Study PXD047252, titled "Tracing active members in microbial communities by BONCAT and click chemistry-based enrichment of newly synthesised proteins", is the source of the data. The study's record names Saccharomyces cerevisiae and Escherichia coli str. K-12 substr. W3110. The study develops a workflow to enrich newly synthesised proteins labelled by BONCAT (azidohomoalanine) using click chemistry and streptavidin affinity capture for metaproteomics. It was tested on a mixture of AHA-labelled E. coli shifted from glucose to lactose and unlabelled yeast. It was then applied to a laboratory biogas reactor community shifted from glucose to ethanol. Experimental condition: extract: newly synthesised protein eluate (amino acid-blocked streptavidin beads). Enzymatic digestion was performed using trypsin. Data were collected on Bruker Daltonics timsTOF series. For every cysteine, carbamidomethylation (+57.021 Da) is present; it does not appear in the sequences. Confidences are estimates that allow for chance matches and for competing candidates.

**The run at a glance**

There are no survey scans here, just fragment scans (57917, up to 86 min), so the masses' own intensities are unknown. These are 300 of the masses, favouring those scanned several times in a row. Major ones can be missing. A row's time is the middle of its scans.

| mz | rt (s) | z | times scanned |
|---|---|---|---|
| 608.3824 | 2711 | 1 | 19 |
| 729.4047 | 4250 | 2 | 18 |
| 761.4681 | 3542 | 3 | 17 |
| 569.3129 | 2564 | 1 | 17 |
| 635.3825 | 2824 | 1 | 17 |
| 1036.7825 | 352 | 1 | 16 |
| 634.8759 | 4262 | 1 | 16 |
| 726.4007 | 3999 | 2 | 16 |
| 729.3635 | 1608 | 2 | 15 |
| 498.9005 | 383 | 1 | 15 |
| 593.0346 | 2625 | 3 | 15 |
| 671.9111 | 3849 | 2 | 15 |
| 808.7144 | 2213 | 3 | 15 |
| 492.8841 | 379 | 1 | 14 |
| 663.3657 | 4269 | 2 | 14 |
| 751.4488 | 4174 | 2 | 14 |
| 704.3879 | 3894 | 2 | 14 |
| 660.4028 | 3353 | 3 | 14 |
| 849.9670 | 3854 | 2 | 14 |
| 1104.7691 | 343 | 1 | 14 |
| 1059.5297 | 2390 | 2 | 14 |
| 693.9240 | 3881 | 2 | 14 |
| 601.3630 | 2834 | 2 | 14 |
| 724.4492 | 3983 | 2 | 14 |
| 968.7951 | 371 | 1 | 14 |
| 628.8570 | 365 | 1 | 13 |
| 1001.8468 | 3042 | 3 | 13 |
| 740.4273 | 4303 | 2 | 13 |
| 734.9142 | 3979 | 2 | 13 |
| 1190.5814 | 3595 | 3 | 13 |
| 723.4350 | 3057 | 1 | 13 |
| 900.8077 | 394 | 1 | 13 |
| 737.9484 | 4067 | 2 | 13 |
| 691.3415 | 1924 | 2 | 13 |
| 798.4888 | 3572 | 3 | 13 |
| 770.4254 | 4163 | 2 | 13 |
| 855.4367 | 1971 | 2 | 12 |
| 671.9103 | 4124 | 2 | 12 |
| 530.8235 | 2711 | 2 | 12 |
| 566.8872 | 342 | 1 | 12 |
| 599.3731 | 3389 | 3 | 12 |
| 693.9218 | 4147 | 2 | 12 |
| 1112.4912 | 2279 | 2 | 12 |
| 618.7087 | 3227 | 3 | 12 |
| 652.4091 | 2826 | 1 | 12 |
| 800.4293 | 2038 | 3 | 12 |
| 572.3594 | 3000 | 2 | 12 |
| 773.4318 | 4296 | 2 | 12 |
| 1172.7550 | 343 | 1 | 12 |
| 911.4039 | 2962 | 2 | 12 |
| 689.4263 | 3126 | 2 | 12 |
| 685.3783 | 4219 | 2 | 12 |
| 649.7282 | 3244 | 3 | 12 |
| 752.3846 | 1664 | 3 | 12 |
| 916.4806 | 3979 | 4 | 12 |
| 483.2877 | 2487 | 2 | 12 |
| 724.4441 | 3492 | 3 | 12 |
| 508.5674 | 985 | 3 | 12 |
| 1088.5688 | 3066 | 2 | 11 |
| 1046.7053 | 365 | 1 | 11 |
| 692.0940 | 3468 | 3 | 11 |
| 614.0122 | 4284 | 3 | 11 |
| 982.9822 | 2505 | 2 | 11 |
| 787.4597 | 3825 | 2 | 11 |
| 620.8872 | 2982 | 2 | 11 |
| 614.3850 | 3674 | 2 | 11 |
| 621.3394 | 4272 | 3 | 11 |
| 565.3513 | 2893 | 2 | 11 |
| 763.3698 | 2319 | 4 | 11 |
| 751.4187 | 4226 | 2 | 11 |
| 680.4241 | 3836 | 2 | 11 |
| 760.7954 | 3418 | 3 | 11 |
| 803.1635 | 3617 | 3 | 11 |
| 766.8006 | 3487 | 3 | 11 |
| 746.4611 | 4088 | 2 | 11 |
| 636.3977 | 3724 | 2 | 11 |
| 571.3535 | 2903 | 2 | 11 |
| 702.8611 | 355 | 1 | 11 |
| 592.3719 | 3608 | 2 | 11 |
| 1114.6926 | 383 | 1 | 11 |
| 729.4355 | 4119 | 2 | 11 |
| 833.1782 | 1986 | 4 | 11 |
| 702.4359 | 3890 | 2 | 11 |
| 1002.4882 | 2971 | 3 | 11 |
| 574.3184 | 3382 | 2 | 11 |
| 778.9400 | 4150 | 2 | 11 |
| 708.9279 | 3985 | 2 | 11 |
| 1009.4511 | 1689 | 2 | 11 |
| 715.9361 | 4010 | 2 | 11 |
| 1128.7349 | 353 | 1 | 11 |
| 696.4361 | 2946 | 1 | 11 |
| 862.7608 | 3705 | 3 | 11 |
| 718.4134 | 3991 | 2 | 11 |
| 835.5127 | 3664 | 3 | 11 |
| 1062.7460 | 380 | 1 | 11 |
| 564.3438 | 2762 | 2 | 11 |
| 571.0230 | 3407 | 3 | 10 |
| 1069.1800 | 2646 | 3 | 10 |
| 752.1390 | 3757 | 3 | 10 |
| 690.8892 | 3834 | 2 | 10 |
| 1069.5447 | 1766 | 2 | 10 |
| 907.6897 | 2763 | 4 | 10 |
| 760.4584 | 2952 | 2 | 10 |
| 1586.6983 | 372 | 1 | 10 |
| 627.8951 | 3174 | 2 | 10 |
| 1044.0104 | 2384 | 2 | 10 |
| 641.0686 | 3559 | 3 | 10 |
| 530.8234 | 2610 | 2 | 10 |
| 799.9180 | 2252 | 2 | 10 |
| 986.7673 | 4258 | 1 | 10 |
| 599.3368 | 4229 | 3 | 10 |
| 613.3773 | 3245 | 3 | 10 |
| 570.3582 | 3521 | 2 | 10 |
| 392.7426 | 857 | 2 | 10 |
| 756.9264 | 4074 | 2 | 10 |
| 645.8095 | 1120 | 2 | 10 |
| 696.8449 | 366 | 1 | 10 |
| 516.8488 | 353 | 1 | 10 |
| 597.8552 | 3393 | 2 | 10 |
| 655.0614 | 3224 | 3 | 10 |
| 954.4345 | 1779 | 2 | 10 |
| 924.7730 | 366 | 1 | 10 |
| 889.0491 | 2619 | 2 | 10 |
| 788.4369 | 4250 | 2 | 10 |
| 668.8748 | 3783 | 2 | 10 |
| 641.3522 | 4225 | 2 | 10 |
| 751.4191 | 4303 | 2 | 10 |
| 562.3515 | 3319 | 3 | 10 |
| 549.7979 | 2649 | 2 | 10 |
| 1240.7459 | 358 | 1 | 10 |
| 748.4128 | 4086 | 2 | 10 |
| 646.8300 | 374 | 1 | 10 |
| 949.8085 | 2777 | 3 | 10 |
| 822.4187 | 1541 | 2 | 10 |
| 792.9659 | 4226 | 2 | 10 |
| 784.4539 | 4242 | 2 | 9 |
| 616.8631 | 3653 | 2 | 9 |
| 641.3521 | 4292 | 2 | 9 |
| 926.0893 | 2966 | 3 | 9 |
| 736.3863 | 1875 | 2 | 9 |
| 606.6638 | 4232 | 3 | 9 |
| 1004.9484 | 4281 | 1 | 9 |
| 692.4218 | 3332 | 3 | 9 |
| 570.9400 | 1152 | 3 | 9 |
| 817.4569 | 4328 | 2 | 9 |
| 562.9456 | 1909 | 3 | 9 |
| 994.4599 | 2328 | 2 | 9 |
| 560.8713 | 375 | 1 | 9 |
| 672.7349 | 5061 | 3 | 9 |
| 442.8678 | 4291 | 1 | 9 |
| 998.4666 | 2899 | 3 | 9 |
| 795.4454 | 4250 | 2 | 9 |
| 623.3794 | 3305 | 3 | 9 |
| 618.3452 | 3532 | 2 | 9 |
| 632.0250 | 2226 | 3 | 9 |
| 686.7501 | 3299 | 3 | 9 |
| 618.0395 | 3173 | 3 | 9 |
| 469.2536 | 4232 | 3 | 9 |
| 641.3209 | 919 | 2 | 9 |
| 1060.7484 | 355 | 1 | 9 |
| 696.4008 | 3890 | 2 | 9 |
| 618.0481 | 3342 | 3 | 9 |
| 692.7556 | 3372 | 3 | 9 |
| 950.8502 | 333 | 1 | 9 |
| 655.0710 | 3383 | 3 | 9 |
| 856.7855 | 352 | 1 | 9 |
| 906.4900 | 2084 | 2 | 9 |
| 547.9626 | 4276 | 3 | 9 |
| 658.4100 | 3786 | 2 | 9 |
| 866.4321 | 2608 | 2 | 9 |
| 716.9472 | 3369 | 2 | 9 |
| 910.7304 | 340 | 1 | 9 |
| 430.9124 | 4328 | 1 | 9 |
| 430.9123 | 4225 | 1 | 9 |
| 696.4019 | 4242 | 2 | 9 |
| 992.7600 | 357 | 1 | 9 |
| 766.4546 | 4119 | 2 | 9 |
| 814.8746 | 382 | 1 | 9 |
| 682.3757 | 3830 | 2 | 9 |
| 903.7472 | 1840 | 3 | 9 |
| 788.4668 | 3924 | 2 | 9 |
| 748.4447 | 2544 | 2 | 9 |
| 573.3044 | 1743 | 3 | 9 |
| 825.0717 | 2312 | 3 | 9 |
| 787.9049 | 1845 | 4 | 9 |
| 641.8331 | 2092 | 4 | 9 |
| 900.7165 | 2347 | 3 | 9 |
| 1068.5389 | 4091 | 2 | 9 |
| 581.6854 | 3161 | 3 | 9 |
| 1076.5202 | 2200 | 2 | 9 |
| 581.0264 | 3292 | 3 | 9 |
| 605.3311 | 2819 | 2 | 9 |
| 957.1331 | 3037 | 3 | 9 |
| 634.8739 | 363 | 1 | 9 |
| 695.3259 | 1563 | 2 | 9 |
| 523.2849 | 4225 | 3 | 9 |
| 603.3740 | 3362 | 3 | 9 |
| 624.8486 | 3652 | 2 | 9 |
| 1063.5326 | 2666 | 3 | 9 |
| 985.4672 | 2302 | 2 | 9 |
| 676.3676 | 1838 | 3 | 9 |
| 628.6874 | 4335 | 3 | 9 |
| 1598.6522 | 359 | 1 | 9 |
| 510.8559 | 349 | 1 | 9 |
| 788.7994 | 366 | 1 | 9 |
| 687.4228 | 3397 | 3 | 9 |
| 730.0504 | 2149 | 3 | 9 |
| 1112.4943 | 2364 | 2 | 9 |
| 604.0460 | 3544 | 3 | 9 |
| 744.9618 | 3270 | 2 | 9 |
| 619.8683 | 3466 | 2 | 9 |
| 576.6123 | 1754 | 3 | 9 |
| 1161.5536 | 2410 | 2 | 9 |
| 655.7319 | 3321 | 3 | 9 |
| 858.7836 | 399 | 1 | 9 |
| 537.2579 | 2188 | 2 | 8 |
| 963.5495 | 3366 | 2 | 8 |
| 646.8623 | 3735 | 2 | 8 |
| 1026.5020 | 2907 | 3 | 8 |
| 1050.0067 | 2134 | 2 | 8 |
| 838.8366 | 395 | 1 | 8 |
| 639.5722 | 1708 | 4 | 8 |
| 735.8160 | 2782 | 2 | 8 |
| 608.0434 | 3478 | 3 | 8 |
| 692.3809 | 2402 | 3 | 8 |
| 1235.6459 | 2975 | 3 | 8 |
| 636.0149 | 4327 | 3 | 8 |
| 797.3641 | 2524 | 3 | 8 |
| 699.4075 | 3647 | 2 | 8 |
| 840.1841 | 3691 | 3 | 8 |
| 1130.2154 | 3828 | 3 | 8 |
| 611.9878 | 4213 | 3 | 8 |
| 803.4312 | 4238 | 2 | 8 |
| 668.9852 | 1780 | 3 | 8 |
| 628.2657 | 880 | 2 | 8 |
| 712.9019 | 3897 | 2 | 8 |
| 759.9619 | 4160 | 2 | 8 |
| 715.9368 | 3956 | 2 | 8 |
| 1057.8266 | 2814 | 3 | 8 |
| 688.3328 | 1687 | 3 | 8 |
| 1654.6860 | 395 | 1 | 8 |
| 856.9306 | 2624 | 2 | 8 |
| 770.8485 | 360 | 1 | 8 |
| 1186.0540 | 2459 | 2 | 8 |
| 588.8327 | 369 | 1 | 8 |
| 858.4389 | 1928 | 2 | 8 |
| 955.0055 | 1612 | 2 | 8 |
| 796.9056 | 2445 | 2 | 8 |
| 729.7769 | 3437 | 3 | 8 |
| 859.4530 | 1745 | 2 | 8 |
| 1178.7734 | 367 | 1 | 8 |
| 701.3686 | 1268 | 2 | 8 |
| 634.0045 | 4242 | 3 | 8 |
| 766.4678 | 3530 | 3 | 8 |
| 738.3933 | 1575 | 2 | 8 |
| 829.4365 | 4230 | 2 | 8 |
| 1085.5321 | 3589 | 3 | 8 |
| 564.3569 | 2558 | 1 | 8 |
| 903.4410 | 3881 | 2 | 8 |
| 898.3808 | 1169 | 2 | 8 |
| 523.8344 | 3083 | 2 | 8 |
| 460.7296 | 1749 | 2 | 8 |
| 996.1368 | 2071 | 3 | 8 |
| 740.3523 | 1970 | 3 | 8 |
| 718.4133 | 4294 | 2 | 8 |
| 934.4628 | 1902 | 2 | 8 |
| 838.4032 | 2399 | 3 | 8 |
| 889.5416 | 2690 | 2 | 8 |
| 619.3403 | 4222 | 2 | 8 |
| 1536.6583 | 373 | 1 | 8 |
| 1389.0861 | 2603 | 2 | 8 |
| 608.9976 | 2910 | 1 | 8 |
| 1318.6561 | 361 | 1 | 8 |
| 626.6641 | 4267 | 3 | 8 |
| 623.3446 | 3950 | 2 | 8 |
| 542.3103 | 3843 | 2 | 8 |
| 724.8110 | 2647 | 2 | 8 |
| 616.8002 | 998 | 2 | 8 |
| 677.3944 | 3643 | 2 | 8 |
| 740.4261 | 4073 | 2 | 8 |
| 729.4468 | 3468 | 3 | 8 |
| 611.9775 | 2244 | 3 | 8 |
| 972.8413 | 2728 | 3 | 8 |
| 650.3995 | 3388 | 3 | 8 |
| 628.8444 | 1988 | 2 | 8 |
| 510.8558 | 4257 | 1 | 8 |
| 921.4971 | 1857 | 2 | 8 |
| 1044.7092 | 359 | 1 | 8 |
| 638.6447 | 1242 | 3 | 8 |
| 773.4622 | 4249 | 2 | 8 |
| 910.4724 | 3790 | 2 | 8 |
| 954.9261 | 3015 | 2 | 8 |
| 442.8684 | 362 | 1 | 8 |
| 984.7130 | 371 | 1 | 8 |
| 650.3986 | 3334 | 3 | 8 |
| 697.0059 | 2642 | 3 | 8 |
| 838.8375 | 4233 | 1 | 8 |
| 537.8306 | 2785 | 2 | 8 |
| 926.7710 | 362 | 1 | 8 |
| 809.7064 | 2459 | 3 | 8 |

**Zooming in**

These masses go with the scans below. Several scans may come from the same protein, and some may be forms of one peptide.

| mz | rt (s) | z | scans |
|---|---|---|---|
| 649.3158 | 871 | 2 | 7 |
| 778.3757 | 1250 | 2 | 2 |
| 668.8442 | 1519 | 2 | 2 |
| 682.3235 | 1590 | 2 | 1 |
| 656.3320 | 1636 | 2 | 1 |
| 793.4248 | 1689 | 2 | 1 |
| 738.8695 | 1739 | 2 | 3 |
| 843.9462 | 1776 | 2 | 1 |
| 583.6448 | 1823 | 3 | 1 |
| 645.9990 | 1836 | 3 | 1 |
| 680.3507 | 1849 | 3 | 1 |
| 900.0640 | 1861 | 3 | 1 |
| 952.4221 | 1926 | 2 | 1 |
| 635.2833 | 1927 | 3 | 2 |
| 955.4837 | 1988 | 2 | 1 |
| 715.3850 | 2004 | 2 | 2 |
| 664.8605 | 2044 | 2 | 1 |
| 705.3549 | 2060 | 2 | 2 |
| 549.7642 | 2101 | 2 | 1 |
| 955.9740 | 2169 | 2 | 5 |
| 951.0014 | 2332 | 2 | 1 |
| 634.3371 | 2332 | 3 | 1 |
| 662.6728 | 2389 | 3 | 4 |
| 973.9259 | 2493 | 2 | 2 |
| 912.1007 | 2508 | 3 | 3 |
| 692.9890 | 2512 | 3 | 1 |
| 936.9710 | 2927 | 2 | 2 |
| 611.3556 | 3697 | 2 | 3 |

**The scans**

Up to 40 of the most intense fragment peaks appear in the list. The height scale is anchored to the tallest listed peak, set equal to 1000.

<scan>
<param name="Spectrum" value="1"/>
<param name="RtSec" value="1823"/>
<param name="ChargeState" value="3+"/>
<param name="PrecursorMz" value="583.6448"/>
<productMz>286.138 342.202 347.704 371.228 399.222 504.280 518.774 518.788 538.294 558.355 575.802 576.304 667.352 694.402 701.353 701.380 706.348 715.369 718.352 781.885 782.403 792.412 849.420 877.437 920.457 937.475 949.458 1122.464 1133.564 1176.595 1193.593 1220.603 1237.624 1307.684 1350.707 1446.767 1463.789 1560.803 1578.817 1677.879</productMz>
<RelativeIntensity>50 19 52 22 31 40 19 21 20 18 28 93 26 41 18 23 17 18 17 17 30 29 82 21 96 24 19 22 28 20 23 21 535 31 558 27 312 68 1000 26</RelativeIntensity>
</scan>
Likeliest peptide: AVDLISNVAGDRVTYR
Match probability: 99%
Ions assigned: b3 286.138; int(DLI) 342.202; y5^2 347.704; a4 371.228; b4 399.222; y9^2 518.774; y4 538.294; y10^2 575.802; y12-17^2 667.352; y5 694.402; y6-17 792.412; y7-17 849.420; y8-17 920.457; y8 937.475; y10-17 1133.564; y11-17 1220.603; y11 1237.624; y12 1350.707; y13-17 1446.767; y13 1463.789; y14-18 1560.803; y14 1578.817; y15 1677.879

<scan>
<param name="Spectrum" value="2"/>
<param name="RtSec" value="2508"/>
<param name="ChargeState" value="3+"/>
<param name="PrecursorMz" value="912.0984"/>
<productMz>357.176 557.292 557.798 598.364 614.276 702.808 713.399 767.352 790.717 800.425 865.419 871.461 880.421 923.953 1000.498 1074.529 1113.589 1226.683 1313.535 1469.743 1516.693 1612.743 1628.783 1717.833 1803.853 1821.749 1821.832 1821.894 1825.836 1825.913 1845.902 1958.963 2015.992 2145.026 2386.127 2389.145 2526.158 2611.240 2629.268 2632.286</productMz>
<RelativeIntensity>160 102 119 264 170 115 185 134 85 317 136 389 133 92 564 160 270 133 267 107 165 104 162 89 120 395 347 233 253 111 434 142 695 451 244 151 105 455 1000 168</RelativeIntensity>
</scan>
Likeliest peptide: unknown

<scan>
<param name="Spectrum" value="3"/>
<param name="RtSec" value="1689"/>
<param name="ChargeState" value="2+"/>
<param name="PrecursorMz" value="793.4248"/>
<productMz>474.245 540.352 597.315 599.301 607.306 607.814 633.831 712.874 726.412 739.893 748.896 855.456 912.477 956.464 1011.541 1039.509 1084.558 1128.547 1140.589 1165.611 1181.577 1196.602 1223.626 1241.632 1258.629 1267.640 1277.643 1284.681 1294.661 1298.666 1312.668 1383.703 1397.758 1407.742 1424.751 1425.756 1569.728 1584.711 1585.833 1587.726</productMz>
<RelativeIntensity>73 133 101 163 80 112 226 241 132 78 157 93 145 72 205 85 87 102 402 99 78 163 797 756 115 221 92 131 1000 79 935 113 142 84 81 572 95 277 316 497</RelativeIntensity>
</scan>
Likeliest peptide: IAQKVGEEGVETALAA
Match probability: 99%
Ions assigned: b5 540.352; b7 726.412; b15-18^2 739.893; b15^2 748.896; b8 855.456; b9 912.477; b10 1011.541; b11 1140.589; b12-18 1223.626; b12 1241.632; a13 1284.681; b13-18 1294.661; b13 1312.668; y14-18 1383.703; a14 1397.758; b14-18 1407.742; b14 1425.756; p 1585.833

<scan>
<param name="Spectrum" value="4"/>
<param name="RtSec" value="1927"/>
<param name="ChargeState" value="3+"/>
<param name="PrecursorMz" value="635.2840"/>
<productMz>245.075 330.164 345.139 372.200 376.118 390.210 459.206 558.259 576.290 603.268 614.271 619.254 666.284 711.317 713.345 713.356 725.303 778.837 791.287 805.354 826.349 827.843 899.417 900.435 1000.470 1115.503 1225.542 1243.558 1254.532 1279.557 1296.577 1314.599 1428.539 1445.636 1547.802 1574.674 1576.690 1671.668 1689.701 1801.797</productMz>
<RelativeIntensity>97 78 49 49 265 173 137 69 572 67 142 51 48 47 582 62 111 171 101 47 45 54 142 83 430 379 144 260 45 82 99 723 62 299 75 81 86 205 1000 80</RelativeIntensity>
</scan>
Likeliest peptide: TLDEMAQDTWHWQSR
Match probability: 99%
Ions assigned: int(DE) 245.075; b3 330.164; int(QDT) 345.139; y3-18 372.200; int(DEM) 376.118; y3 390.210; b4 459.206; y8^2 558.259; y4 576.290; y5 713.345; y12-18^2 778.837; y6 899.417; y7 1000.470; y8 1115.503; y9-18 1225.542; y9 1243.558; y10-18 1296.577; y10 1314.599; y11 1445.636; y12 1574.674; y13-18 1671.668; y13 1689.701

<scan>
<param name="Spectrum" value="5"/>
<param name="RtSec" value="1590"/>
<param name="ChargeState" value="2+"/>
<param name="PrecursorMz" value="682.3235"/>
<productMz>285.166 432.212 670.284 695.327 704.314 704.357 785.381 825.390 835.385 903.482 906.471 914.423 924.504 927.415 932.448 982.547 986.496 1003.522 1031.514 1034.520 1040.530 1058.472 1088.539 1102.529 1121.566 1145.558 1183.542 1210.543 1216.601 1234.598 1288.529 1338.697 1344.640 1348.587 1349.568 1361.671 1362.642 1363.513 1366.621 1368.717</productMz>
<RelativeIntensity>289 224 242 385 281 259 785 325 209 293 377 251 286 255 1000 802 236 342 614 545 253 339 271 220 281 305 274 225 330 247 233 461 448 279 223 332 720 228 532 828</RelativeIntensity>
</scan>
Likeliest peptide: KEGQNLDFVGGAE
Match probability: 99%
Ions assigned: y5 432.212; b7 785.381; b8 932.448; a9 1003.522; b9 1031.514; b10 1088.539; b11 1145.558; b12 1216.601

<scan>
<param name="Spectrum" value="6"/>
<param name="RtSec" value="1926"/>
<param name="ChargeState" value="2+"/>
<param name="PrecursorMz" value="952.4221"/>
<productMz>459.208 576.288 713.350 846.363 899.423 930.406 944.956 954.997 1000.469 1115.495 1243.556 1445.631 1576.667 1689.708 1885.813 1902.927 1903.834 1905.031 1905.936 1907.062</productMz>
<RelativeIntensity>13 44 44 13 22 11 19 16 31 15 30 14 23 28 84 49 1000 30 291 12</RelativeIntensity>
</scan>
Same neutral mass as scan 4, in a different charge state and at about the same time. Shared peaks include scan 4's y4, y5, y6, y7, y8, y9, y11 and y13.
Likeliest peptide: TLDEMAQDTWHWQSR
Match probability: 90%
Ions assigned: b4 459.208; y4 576.288; y5 713.350; y6 899.423; y7 1000.469; y8 1115.495; y9 1243.556; y11 1445.631; y13 1689.708; p 1903.834

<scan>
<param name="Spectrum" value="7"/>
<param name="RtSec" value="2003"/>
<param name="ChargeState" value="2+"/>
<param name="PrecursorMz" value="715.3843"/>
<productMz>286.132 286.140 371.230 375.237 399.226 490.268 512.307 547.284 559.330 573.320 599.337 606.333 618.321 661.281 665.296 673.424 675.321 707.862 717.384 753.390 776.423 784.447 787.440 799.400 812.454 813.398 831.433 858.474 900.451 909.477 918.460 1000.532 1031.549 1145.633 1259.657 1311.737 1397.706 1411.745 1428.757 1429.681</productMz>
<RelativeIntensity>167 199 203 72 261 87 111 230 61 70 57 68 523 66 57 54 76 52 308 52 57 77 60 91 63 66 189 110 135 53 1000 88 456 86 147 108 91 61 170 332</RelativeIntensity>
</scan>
Relative to scan 1, the neutral mass is about 319.16 Da lighter. Recurring here: scan 1's b3 and b4. Shifted by that mass: that scan's y5 to 375.237 (y3 here), y8 to 618.321 (y6 here), y11 to 918.460 (y9 here), y12 to 1031.549 (y10 here), y14 to 1259.657 (y12 here).
Likeliest peptide: AVDLISNVAGDRVT
Match probability: 99%
Ions assigned: b3 286.140; a4 371.230; y3 375.237; b4 399.226; y4 490.268; b5 512.307; y5 547.284; b6 599.337; b12^2 606.333; y6 618.321; y7 717.384; b8 812.454; y8 831.433; y9-18 900.451; y9 918.460; y10 1031.549; y12 1259.657

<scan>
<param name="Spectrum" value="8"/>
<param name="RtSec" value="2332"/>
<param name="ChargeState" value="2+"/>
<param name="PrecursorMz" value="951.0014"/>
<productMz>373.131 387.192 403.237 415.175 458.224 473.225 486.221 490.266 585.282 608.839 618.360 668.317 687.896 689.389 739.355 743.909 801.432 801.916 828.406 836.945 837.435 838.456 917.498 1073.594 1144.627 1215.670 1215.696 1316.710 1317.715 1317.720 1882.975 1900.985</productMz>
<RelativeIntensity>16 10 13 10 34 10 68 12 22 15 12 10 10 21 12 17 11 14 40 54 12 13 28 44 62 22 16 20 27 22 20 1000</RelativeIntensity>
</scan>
Likeliest peptide: DIADAVTAAGVEVAKSEVR
Match probability: 99%
Ions assigned: y3 403.237; b4 415.175; a5 458.224; b5 486.221; y4 490.266; b6 585.282; y5 618.360; b7-18 668.317; y6 689.389; b8-18 739.355; y15^2 743.909; y16^2 801.432; b9 828.406; y17^2 836.945; y8 917.498; y10 1073.594; y11 1144.627; y12 1215.670; y13 1316.710; y13 M+1 1317.715; y13 M+1 1317.720; p 1900.985

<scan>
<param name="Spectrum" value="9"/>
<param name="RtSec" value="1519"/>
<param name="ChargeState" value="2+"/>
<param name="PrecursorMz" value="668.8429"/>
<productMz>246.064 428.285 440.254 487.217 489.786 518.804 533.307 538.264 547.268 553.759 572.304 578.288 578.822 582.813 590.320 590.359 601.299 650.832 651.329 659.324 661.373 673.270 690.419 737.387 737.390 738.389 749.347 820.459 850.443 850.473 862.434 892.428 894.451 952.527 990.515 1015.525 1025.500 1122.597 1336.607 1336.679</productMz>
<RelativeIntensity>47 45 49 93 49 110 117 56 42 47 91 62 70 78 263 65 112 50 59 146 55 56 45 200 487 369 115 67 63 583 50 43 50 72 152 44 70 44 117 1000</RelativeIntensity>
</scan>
Likeliest peptide: GDEGKLFGSIGTR
Match probability: 99%
Ions assigned: b5 487.217; y9^2 489.786; y5 533.307; y6-18 572.304; y11^2 582.813; y6 590.320; y7 737.390; y7 M+1 738.389; y8 850.473; p 1336.679

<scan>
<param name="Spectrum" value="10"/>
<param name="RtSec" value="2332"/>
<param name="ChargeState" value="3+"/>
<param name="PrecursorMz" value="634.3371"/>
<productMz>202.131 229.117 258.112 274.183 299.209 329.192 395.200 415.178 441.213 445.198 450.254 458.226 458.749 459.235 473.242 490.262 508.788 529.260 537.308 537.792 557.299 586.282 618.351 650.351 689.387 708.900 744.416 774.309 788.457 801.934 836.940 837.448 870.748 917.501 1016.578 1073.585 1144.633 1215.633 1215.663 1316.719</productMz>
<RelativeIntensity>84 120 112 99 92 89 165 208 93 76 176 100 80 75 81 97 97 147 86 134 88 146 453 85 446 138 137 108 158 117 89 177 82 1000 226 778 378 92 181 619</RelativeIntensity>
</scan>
Same neutral mass as scan 8, in a different charge state and at about the same time. Shared peaks include that scan's y5, y6, y8, y10, y11, y12, y13 and y17^2.
Likeliest peptide: DIADAVTAAGVEVAKSEVR
Match probability: 99%
Ions assigned: b2 229.117; y2 274.183; b4 415.178; y8-18^2 450.254; y4-17 473.242; y4 490.262; y9^2 508.788; y10^2 537.308; y5 618.351; y13-17^2 650.351; y6 689.387; y7 788.457; y17^2 836.940; y17^2 M+1 837.448; y8 917.501; y9 1016.578; y10 1073.585; y11 1144.633; y12 1215.663; y13 1316.719

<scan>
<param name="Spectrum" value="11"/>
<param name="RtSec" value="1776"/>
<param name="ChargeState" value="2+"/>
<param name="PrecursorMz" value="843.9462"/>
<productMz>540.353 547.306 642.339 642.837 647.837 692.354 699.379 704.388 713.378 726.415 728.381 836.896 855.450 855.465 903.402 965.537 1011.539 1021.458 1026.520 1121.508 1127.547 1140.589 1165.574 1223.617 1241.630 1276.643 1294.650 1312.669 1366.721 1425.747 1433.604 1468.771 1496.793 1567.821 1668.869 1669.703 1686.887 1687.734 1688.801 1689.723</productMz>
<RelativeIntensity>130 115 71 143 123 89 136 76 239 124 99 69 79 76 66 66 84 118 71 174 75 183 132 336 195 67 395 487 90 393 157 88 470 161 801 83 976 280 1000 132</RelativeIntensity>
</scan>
Against scan 3, this peptide measures about 101.04 Da heavier. Recurring here: scan 3's b5, b7, b8, b10, b11, b12, b13 and b14.
Likeliest peptide: IAQKVGEEGVETALAAT
Match probability: 99%
Ions assigned: b5 540.353; y6 547.306; b13-18^2 647.837; b14^2 713.378; b7 726.415; b8 855.450; b10 1011.539; b11 1140.589; b12-18 1223.617; b12 1241.630; b13-18 1294.650; b13 1312.669; b14 1425.747; b15 1496.793; b16 1567.821; p 1686.887

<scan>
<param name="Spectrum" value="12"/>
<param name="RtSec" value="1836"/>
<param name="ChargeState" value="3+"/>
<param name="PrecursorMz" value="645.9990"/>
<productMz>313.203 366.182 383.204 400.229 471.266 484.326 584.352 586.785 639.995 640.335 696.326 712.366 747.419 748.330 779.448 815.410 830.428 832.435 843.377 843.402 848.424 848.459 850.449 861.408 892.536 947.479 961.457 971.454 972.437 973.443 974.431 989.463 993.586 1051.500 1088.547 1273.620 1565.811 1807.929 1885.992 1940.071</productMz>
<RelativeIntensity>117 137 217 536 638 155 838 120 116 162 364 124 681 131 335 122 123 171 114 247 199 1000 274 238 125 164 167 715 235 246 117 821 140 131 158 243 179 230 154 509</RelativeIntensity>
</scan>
Likeliest peptide: QLEREGFEVTYLAPQR
Match probability: 99%
Ions assigned: y3-17 383.204; y3 400.229; y4 471.266; y5 584.352; b10-17^2 586.785; p-18^3 639.995; p-17^3 640.335; b6-17 696.326; y6 747.419; b7-17 843.402; y7 848.459; b8-18 971.454; b8-17 972.437; b8-17 M+1 973.443; b8 989.463; b9 1088.547; y13 1565.811; y15 1807.929

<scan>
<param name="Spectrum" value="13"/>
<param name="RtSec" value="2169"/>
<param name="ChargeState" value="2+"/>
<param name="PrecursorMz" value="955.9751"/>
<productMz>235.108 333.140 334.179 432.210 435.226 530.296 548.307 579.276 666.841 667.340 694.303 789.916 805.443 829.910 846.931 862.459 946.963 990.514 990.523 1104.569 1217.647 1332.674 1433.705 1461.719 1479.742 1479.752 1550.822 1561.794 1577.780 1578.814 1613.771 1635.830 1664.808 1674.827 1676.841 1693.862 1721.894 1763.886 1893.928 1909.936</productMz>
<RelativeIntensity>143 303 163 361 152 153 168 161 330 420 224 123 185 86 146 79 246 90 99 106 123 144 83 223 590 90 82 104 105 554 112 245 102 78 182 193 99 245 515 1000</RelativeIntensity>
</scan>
Relative to scan 5, this peptide measures about 547.30 Da heavier. Recurring here: that scan's y5. Moved by the same mass: that scan's b7 to 1332.674 (b12 here), b8 to 1479.752 (b13 here), b9 to 1578.814 (b14 here), b10 to 1635.830 (b15 here), b12 to 1763.886 (b17 here).
Likeliest peptide: AYVTLKEGQNLDFVGGAE
Match probability: 99%
Ions assigned: b2 235.108; y4 333.140; b3 334.179; y5 432.210; b4 435.226; b5-18 530.296; b5 548.307; y6 579.276; b12^2 666.841; b12^2 M+1 667.340; y7 694.303; b14^2 789.916; b7 805.443; y16-18^2 829.910; b16^2 846.931; b8 862.459; p-18^2 946.963; b9 990.523; b10 1104.569; b11 1217.647; b12 1332.674; b13-18 1461.719; b13 1479.752; a14 1550.822; b14-17 1561.794; y15 1577.780; b14 1578.814; b15 1635.830; b16-18 1674.827; y16 1676.841; b17 1763.886

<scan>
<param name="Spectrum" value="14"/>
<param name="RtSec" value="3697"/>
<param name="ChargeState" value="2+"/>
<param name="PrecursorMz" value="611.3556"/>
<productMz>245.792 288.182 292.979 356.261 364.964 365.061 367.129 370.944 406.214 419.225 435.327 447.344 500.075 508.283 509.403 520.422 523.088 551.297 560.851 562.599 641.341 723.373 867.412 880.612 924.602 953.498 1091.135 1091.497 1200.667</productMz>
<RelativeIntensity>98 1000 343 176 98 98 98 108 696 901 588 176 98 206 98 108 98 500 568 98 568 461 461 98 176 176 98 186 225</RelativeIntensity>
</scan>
Likeliest peptide: unidentified

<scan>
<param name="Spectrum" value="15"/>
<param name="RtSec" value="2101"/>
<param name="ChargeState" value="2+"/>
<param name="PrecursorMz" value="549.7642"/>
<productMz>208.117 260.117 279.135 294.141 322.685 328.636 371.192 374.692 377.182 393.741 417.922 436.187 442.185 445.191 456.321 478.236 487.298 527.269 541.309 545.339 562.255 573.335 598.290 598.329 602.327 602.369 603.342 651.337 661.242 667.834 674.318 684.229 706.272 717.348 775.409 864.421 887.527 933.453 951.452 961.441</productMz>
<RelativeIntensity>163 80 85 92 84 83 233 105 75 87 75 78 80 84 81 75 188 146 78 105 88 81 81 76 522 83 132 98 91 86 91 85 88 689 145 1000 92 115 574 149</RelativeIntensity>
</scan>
Likeliest peptide: FSFDDALAGR
Match probability: 99%
Ions assigned: int(DALA) 371.192; y5 487.298; y6 602.327; y7 717.348; y8 864.421; y9 951.452

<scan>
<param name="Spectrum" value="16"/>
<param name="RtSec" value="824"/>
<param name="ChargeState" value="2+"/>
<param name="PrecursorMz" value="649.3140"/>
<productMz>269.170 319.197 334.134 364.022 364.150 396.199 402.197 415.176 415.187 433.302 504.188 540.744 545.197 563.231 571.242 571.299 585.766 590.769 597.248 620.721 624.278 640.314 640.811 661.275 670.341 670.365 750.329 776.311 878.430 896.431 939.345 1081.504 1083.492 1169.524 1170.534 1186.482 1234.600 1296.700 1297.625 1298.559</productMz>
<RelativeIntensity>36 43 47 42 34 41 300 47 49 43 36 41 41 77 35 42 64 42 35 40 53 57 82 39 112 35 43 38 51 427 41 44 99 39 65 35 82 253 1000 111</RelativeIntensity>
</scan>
Likeliest peptide: KSADPETSYTAK
Match probability: 90%
Ions assigned: y3 319.197; b4 402.197; b10^2 540.744; p-18^2 640.314; p-18^2 M+1 640.811; y6 670.341; y8-18 878.430; y8 896.431; y11 1169.524; p 1297.625

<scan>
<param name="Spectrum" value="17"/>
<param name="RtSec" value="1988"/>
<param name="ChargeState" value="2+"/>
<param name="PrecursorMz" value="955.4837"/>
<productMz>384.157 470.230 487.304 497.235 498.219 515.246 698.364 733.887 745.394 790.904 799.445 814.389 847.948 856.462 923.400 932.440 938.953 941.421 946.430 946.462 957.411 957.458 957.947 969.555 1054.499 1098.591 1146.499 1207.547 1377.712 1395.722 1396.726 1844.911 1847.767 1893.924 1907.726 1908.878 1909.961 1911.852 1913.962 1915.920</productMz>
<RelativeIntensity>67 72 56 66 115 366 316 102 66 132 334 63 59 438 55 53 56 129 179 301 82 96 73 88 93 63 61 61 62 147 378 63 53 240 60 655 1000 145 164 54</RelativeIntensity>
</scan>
Likeliest peptide: DTINAPAEELGPSQLAQR
Match probability: 90%
Ions assigned: y4 487.304; b5-18 497.235; b5-17 498.219; b5 515.246; y13^2 698.364; y14^2 733.887; y15^2 790.904; y7 799.445; y8 856.462; b9-18 923.400; b9 941.421; y9 969.555; b10 1054.499; y10 1098.591; y13-18 1377.712; y13 1395.722; p 1909.961

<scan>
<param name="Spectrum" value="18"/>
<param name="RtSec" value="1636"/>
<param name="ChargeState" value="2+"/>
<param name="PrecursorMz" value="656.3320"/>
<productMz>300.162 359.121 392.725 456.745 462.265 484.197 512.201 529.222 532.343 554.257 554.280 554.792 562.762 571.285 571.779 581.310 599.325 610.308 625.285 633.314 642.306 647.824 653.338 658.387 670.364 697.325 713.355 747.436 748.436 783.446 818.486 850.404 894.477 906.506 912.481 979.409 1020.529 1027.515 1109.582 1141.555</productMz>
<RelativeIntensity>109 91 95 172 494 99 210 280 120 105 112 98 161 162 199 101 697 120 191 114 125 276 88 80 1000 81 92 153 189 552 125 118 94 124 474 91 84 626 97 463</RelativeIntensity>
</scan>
Likeliest peptide: GLNDELAHSSIR
Match probability: 99%
Ions assigned: int(NDE) 359.121; y8^2 456.745; y4 462.265; b5-17 512.201; b5 529.222; y10-17^2 562.762; y10^2 571.285; y5-18 581.310; y5 599.325; b6-17 625.285; b6 642.306; p-17^2 647.824; y6-17 653.338; y6 670.364; b7 713.355; y7 783.446; b8 850.404; y8-18 894.477; y8 912.481; y9 1027.515; y10 1141.555

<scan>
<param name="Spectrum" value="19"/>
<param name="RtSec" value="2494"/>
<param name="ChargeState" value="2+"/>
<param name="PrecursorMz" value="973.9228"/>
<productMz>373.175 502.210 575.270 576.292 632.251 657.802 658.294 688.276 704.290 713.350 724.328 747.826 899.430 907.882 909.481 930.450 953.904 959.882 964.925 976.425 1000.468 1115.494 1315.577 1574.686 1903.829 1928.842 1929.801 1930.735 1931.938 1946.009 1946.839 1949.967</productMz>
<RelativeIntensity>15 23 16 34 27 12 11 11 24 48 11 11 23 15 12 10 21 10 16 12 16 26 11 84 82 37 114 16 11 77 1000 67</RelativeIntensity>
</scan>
Relative to scan 4, the neutral mass is about 43.00 Da heavier. The peaks in common include scan 4's y4, y5, y6, y7, y8 and y12. Moved by the same mass: scan 4's b3 to 373.175, b4 to 502.210.
Likeliest peptide: (carb)-TLDEMAQDTWHWQSR
Match probability: 85%
Ions assigned: b3 373.175; b4 502.210; y4 576.292; y10^2 657.802; b6 704.290; y5 713.350; y6 899.430; p-18^2 964.925; y7 1000.468; y8 1115.494; y12 1574.686; p 1946.839

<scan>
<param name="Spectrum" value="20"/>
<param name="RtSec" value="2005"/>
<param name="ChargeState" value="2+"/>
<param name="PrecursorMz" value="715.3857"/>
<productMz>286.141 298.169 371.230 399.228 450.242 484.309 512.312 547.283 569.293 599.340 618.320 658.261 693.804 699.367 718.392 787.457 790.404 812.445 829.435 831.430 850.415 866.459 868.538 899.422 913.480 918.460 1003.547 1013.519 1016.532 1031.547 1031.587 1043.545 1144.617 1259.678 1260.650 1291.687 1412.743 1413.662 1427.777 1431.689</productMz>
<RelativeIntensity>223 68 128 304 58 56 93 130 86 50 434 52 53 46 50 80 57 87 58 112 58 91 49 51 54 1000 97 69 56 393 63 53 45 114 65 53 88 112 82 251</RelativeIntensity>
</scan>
The same precursor as scan 7 and at about the same time. Recurring here: that scan's b6, b8, y5, y6, y8, y9, y10 and y12.
Likeliest peptide: AVDLISNVAGDRVT
Match probability: 99%
Ions assigned: b3 286.141; a4 371.230; b4 399.228; a5 484.309; b5 512.312; y5 547.283; b6 599.340; y6 618.320; y7-18 699.367; b8 812.445; y8 831.430; b9-17 866.459; y9 918.460; y10-18 1013.519; y10 1031.547; y11 1144.617; y12 1259.678

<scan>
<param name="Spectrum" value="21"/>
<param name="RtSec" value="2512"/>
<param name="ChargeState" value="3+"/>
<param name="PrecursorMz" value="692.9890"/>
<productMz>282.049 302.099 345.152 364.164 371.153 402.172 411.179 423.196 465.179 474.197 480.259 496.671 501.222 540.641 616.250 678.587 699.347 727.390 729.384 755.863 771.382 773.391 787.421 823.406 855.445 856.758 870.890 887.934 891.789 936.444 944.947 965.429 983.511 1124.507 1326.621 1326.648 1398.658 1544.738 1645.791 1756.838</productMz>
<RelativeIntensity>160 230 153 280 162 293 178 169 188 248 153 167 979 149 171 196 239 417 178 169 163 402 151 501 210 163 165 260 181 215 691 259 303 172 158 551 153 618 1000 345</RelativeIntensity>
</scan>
Likeliest peptide: STDQTFADDLQQLLHCGK
Match probability: 99%
Ions assigned: int(ADD) 302.099; y3 364.164; int(LHC) 411.179; y4 501.222; y12^2 699.347; y6 727.390; y14^2 823.406; y7 855.445; y16-17^2 936.444; y16^2 944.947; y8 983.511; y11 1326.648; y13 1544.738; y14 1645.791; y15-17 1756.838

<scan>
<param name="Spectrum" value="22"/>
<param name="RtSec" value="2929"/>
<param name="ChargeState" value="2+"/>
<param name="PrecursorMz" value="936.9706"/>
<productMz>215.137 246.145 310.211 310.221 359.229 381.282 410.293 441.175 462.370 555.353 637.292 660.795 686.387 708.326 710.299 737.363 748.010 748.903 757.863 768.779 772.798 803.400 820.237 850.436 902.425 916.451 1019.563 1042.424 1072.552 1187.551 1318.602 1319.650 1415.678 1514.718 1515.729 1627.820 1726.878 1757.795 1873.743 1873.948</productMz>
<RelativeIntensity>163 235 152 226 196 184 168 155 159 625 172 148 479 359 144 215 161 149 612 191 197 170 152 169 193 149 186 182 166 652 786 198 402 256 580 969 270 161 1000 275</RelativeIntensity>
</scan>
Likeliest peptide: ELDWEKTDGLMPVIVQ
Match probability: 99%
Ions assigned: a2 215.137; y2 246.145; int(PVI) 310.211; y3 359.229; y5 555.353; y6 686.387; b12^2 708.326; b13^2 757.863; b7 902.425; y10 1072.552; b10 1187.551; b11 1318.602; b12 1415.678; b13 1514.718; b14 1627.820; b15 1726.878

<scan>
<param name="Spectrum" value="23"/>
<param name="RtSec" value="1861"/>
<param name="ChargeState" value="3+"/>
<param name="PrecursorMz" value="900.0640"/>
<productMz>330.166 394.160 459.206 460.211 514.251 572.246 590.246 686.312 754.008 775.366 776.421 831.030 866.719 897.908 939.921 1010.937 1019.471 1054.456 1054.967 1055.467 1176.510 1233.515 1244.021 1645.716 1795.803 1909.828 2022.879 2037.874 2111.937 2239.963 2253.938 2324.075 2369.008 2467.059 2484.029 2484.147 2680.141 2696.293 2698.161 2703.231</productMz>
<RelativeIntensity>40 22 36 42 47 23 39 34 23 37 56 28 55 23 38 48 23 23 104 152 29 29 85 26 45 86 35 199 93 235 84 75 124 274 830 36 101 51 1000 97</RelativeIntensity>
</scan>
Compared with scan 4, this peptide measures about 794.34 Da heavier. Recurring here: that scan's b3 and b4. Shifted by that mass: scan 4's y8 to 1909.828 (y15 here), y9 to 2037.874 (y16 here), y11 to 2239.963 (y18 here), y12 to 2369.008 (y19 here), y13 to 2484.029 (y20 here).
Likeliest peptide: TLDEMAQDTWHWQSRHPQGYPD
Match probability: 90%
Ions assigned: b3 330.166; y3 394.160; b4 459.206; b5 590.246; y14^2 897.908; y16-17^2 1010.937; y17^2 1054.967; y17^2 M+1 1055.467; y20-18^2 1233.515; y15 1909.828; b16 2022.879; y16 2037.874; y18 2239.963; y19 2369.008; y20 2484.029; p 2698.161

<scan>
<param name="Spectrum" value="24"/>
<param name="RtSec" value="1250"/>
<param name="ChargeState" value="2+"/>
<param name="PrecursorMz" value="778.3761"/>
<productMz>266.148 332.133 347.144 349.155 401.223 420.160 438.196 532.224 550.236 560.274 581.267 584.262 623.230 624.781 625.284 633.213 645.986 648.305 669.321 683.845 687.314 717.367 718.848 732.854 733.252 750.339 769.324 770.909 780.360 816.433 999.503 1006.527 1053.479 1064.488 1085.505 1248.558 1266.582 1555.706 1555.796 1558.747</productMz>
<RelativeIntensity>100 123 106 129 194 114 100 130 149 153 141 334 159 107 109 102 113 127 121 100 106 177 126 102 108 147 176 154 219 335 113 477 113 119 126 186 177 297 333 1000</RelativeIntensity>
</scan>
Likeliest peptide: no reliable match

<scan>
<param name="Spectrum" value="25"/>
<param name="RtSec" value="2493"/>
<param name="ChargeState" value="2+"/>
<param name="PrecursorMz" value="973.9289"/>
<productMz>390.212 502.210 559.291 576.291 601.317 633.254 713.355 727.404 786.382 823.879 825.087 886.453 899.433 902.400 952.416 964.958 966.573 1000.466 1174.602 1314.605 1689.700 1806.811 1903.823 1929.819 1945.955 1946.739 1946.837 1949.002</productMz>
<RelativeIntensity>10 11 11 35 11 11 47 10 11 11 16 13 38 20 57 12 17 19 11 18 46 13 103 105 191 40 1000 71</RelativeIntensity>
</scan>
Likeliest peptide: (carb)-TLDEMAQDTWHWQSR
Match probability: 40%
Ions assigned: y3 390.212; b4 502.210; y4 576.291; b5 633.254; y5 713.355; y6 899.433; y7 1000.466; y10 1314.605; y13 1689.700

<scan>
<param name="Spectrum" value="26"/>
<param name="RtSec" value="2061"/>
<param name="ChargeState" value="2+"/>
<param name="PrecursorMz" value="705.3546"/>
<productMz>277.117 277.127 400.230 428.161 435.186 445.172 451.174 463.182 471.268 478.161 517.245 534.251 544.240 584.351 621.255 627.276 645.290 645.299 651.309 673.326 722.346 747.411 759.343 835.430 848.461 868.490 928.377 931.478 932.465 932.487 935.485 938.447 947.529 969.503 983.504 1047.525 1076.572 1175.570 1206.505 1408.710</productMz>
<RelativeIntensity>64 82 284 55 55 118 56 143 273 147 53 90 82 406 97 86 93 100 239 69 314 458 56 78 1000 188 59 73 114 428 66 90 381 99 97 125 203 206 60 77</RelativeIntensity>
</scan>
Compared with scan 12, this peptide measures about 526.28 Da lighter. Recurring here: that scan's y3, y4, y5, y6 and y7. Moved by the same mass: scan 12's b8 to 463.182 (b4 here).
Likeliest peptide: EGFEVTYLAPQR
Match probability: 99%
Ions assigned: int(FE) 277.117; y3 400.230; a4 435.186; b4-18 445.172; b4 463.182; y4 471.268; b5-18 544.240; y5 584.351; b6-18 645.290; y6 747.411; y7 848.461; y8 947.529; y9 1076.572
Likely interfering peptide: SM(ox)QDPIADM(ox)LTR/2 at m/z 705.33, with b4 478.161; y5 651.309; y6 722.346; y7 835.430; y8 932.487; y10 1175.570

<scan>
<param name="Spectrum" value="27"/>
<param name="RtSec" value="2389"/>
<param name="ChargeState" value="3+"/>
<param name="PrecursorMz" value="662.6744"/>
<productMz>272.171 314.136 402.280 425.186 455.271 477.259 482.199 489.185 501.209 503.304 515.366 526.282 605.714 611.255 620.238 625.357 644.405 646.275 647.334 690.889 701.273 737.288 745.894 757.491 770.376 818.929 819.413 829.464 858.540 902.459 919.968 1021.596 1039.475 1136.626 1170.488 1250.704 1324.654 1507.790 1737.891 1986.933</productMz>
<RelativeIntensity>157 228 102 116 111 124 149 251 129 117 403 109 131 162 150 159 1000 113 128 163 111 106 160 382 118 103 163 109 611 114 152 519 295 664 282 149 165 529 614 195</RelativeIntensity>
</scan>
Likeliest peptide: FTTEEEIDYTIELVRK
Match probability: 99%
Ions assigned: y3 402.280; y4 515.366; y10^2 625.357; y5 644.405; b6 737.288; y12-17^2 745.894; y6 757.491; y13^2 818.929; y7 858.540; y15^2 919.968; y8 1021.596; y9 1136.626; y12 1507.790; y14 1737.891

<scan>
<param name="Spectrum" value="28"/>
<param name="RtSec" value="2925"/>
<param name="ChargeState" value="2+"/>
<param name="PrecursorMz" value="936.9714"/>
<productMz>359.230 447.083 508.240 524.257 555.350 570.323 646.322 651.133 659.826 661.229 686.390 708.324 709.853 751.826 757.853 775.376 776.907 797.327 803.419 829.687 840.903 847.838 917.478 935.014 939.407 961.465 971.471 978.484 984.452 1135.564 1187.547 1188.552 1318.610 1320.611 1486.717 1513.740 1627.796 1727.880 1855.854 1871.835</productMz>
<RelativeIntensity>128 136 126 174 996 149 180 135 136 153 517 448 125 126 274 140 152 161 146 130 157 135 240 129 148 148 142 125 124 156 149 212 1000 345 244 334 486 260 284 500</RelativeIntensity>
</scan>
Same precursor as scan 22 and at about the same time. The peaks in common include that scan's b10, b11, b12^2, b13^2, b14, y3, y5 and y6.
Likeliest peptide: ELDWEKTDGLMPVIVQ
Match probability: 70%
Ions assigned: y3 359.230; y5 555.350; y6 686.390; b12^2 708.324; b13^2 757.853; b10 1187.547; b10 M+1 1188.552; b11 1318.610; b14 1627.796

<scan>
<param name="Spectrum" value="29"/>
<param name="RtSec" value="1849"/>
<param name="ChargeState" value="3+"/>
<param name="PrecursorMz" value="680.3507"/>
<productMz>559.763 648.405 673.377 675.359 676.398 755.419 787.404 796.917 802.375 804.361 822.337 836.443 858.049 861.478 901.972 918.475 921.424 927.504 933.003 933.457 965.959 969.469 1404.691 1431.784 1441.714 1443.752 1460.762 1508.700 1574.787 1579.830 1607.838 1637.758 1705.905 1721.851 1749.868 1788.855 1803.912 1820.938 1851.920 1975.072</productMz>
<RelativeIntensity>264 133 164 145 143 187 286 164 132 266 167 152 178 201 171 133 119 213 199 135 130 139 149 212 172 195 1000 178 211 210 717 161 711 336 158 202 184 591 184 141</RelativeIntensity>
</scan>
Compared with scan 13, this peptide measures about 128.09 Da heavier. Moved by the same mass: that scan's b5 to 676.398 (b6 here), b12 to 1460.762 (b13 here), b13 to 1607.838 (b14 here).
Likeliest peptide: KAYVTLKEGQNLDFVGGAE
Match probability: 90%
Ions assigned: a6 648.405; b12^2 673.377; b6 676.398; b17-18^2 901.972; y9 921.424; b13 1460.762; a14 1579.830; b14 1607.838; b17-17 1803.912; b17 1820.938

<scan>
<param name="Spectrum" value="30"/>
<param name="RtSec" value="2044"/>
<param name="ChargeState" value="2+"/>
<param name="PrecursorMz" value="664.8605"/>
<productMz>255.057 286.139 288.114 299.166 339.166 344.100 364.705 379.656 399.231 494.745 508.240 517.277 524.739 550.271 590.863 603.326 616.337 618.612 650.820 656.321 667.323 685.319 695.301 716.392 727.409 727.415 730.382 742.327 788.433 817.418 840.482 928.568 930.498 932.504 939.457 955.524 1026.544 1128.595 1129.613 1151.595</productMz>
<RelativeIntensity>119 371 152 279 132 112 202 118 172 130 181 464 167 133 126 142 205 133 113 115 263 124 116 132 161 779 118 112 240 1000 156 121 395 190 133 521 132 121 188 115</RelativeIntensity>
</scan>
Relative to scan 7, the neutral mass is about 101.05 Da lighter. Shared peaks include scan 7's b3 and b4. Moved by the same mass: scan 7's y6 to 517.277 (y5 here), y7 to 616.337 (y6 here), y8 to 730.382 (y7 here), y9 to 817.418 (y8 here), y10 to 930.498 (y9 here).
Likeliest peptide: AVDLISNVAGDRV
Match probability: 99%
Ions assigned: b3 286.139; b4 399.231; y5 517.277; y6 616.337; y7 730.382; y8 817.418; y9 930.498; y10-17 1026.544

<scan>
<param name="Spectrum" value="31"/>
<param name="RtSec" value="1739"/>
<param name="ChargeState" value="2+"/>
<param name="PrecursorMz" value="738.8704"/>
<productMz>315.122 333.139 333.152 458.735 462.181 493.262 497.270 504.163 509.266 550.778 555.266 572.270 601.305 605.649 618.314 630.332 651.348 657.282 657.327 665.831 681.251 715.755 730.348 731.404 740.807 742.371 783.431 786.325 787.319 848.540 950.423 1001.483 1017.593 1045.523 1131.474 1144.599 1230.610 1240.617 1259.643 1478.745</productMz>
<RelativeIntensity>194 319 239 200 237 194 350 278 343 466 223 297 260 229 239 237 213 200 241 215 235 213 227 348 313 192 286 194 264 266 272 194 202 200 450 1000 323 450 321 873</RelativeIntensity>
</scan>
Against scan 13, this peptide measures about 434.21 Da lighter. The peaks in common include that scan's y4. Moved by the same mass: that scan's b11 to 783.431 (b7 here), b13 to 1045.523 (b9 here), b14 to 1144.599 (b10 here).
Likeliest peptide: LKEGQNLDFVGGAE
Match probability: 75%
Ions assigned: y4 333.139; b11^2 601.305; p-17^2 730.348; b7 783.431; b9 1045.523; b10 1144.599; b12-18 1240.617

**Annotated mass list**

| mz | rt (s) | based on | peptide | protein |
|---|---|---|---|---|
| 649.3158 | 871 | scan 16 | KSADPETSYTAK | hisI |
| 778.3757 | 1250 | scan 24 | no label | - |
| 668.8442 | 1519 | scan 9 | GDEGKLFGSIGTR | rplI |
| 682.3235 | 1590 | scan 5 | KEGQNLDFVGGAE | rplW |
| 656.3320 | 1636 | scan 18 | GLNDELAHSSIR | iscS |
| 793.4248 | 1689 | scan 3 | IAQKVGEEGVETALAA | hisI |
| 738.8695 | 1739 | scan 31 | LKEGQNLDFVGGAE (uncertain) | rplW, if the peptide is right |
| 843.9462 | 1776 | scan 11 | IAQKVGEEGVETALAAT | hisI |
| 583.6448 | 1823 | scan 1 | AVDLISNVAGDRVTYR | pepB |
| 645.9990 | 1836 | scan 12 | QLEREGFEVTYLAPQR | iscS |
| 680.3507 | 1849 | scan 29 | KAYVTLKEGQNLDFVGGAE | rplW |
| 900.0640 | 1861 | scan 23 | TLDEMAQDTWHWQSRHPQGYPD | galE |
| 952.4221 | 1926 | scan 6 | TLDEMAQDTWHWQSR | galE |
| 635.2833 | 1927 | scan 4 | TLDEMAQDTWHWQSR | galE |
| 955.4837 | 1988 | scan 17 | DTINAPAEELGPSQLAQR | pepB |
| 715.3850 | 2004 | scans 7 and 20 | AVDLISNVAGDRVT | pepB |
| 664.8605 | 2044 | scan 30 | AVDLISNVAGDRV | pepB |
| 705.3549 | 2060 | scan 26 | EGFEVTYLAPQR | iscS |
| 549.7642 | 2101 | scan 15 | FSFDDALAGR | pepB |
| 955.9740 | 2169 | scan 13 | AYVTLKEGQNLDFVGGAE | rplW |
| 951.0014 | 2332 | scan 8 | DIADAVTAAGVEVAKSEVR | rplI |
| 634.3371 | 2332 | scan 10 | DIADAVTAAGVEVAKSEVR | rplI |
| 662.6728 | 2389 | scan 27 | FTTEEEIDYTIELVRK | iscS |
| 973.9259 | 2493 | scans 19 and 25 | (carb)-TLDEMAQDTWHWQSR | galE |
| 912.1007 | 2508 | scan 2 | no label | - |
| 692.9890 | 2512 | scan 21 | STDQTFADDLQQLLHCGK | gpsA |
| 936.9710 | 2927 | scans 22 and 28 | ELDWEKTDGLMPVIVQ | hisI |
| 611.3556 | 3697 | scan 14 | no label | - |

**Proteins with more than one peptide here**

- Scans 1, 7, 15, 17, 20 and 30: 5 peptides of Peptidase B (pepB, P37095). These scans cover residues 112-145 and 321-330 of its 427 residues.
- Scans 3, 11, 16 and 22: 4 peptides of Histidine biosynthesis bifunctional protein HisIE (hisI, Q9S5G3). These scans cover residues 9-24, 126-137 and 146-162 of its 203 residues. Scan 28 may belong here too.
- Scans 4, 6, 19 and 23: 2 peptides of UDP-glucose 4-epimerase (galE, P09147). These scans cover residues 317-338 of its 338 residues. Scan 25 may belong here too.
- Scans 5, 13 and 29: 3 peptides of Large ribosomal subunit protein uL23 (rplW, P0ADZ2). These scans cover residues 82-100 of its 100 residues. Scan 31 may belong here too.
- Scans 8, 9 and 10: 2 peptides of Large ribosomal subunit protein bL9 (rplI, P0A7R3). These scans cover residues 85-116 of its 149 residues.
- Scans 12, 18, 26 and 27: 4 peptides of Cysteine desulfurase IscS (iscS, P0A6B9). These scans cover residues 113-128, 343-354 and 360-375 of its 404 residues.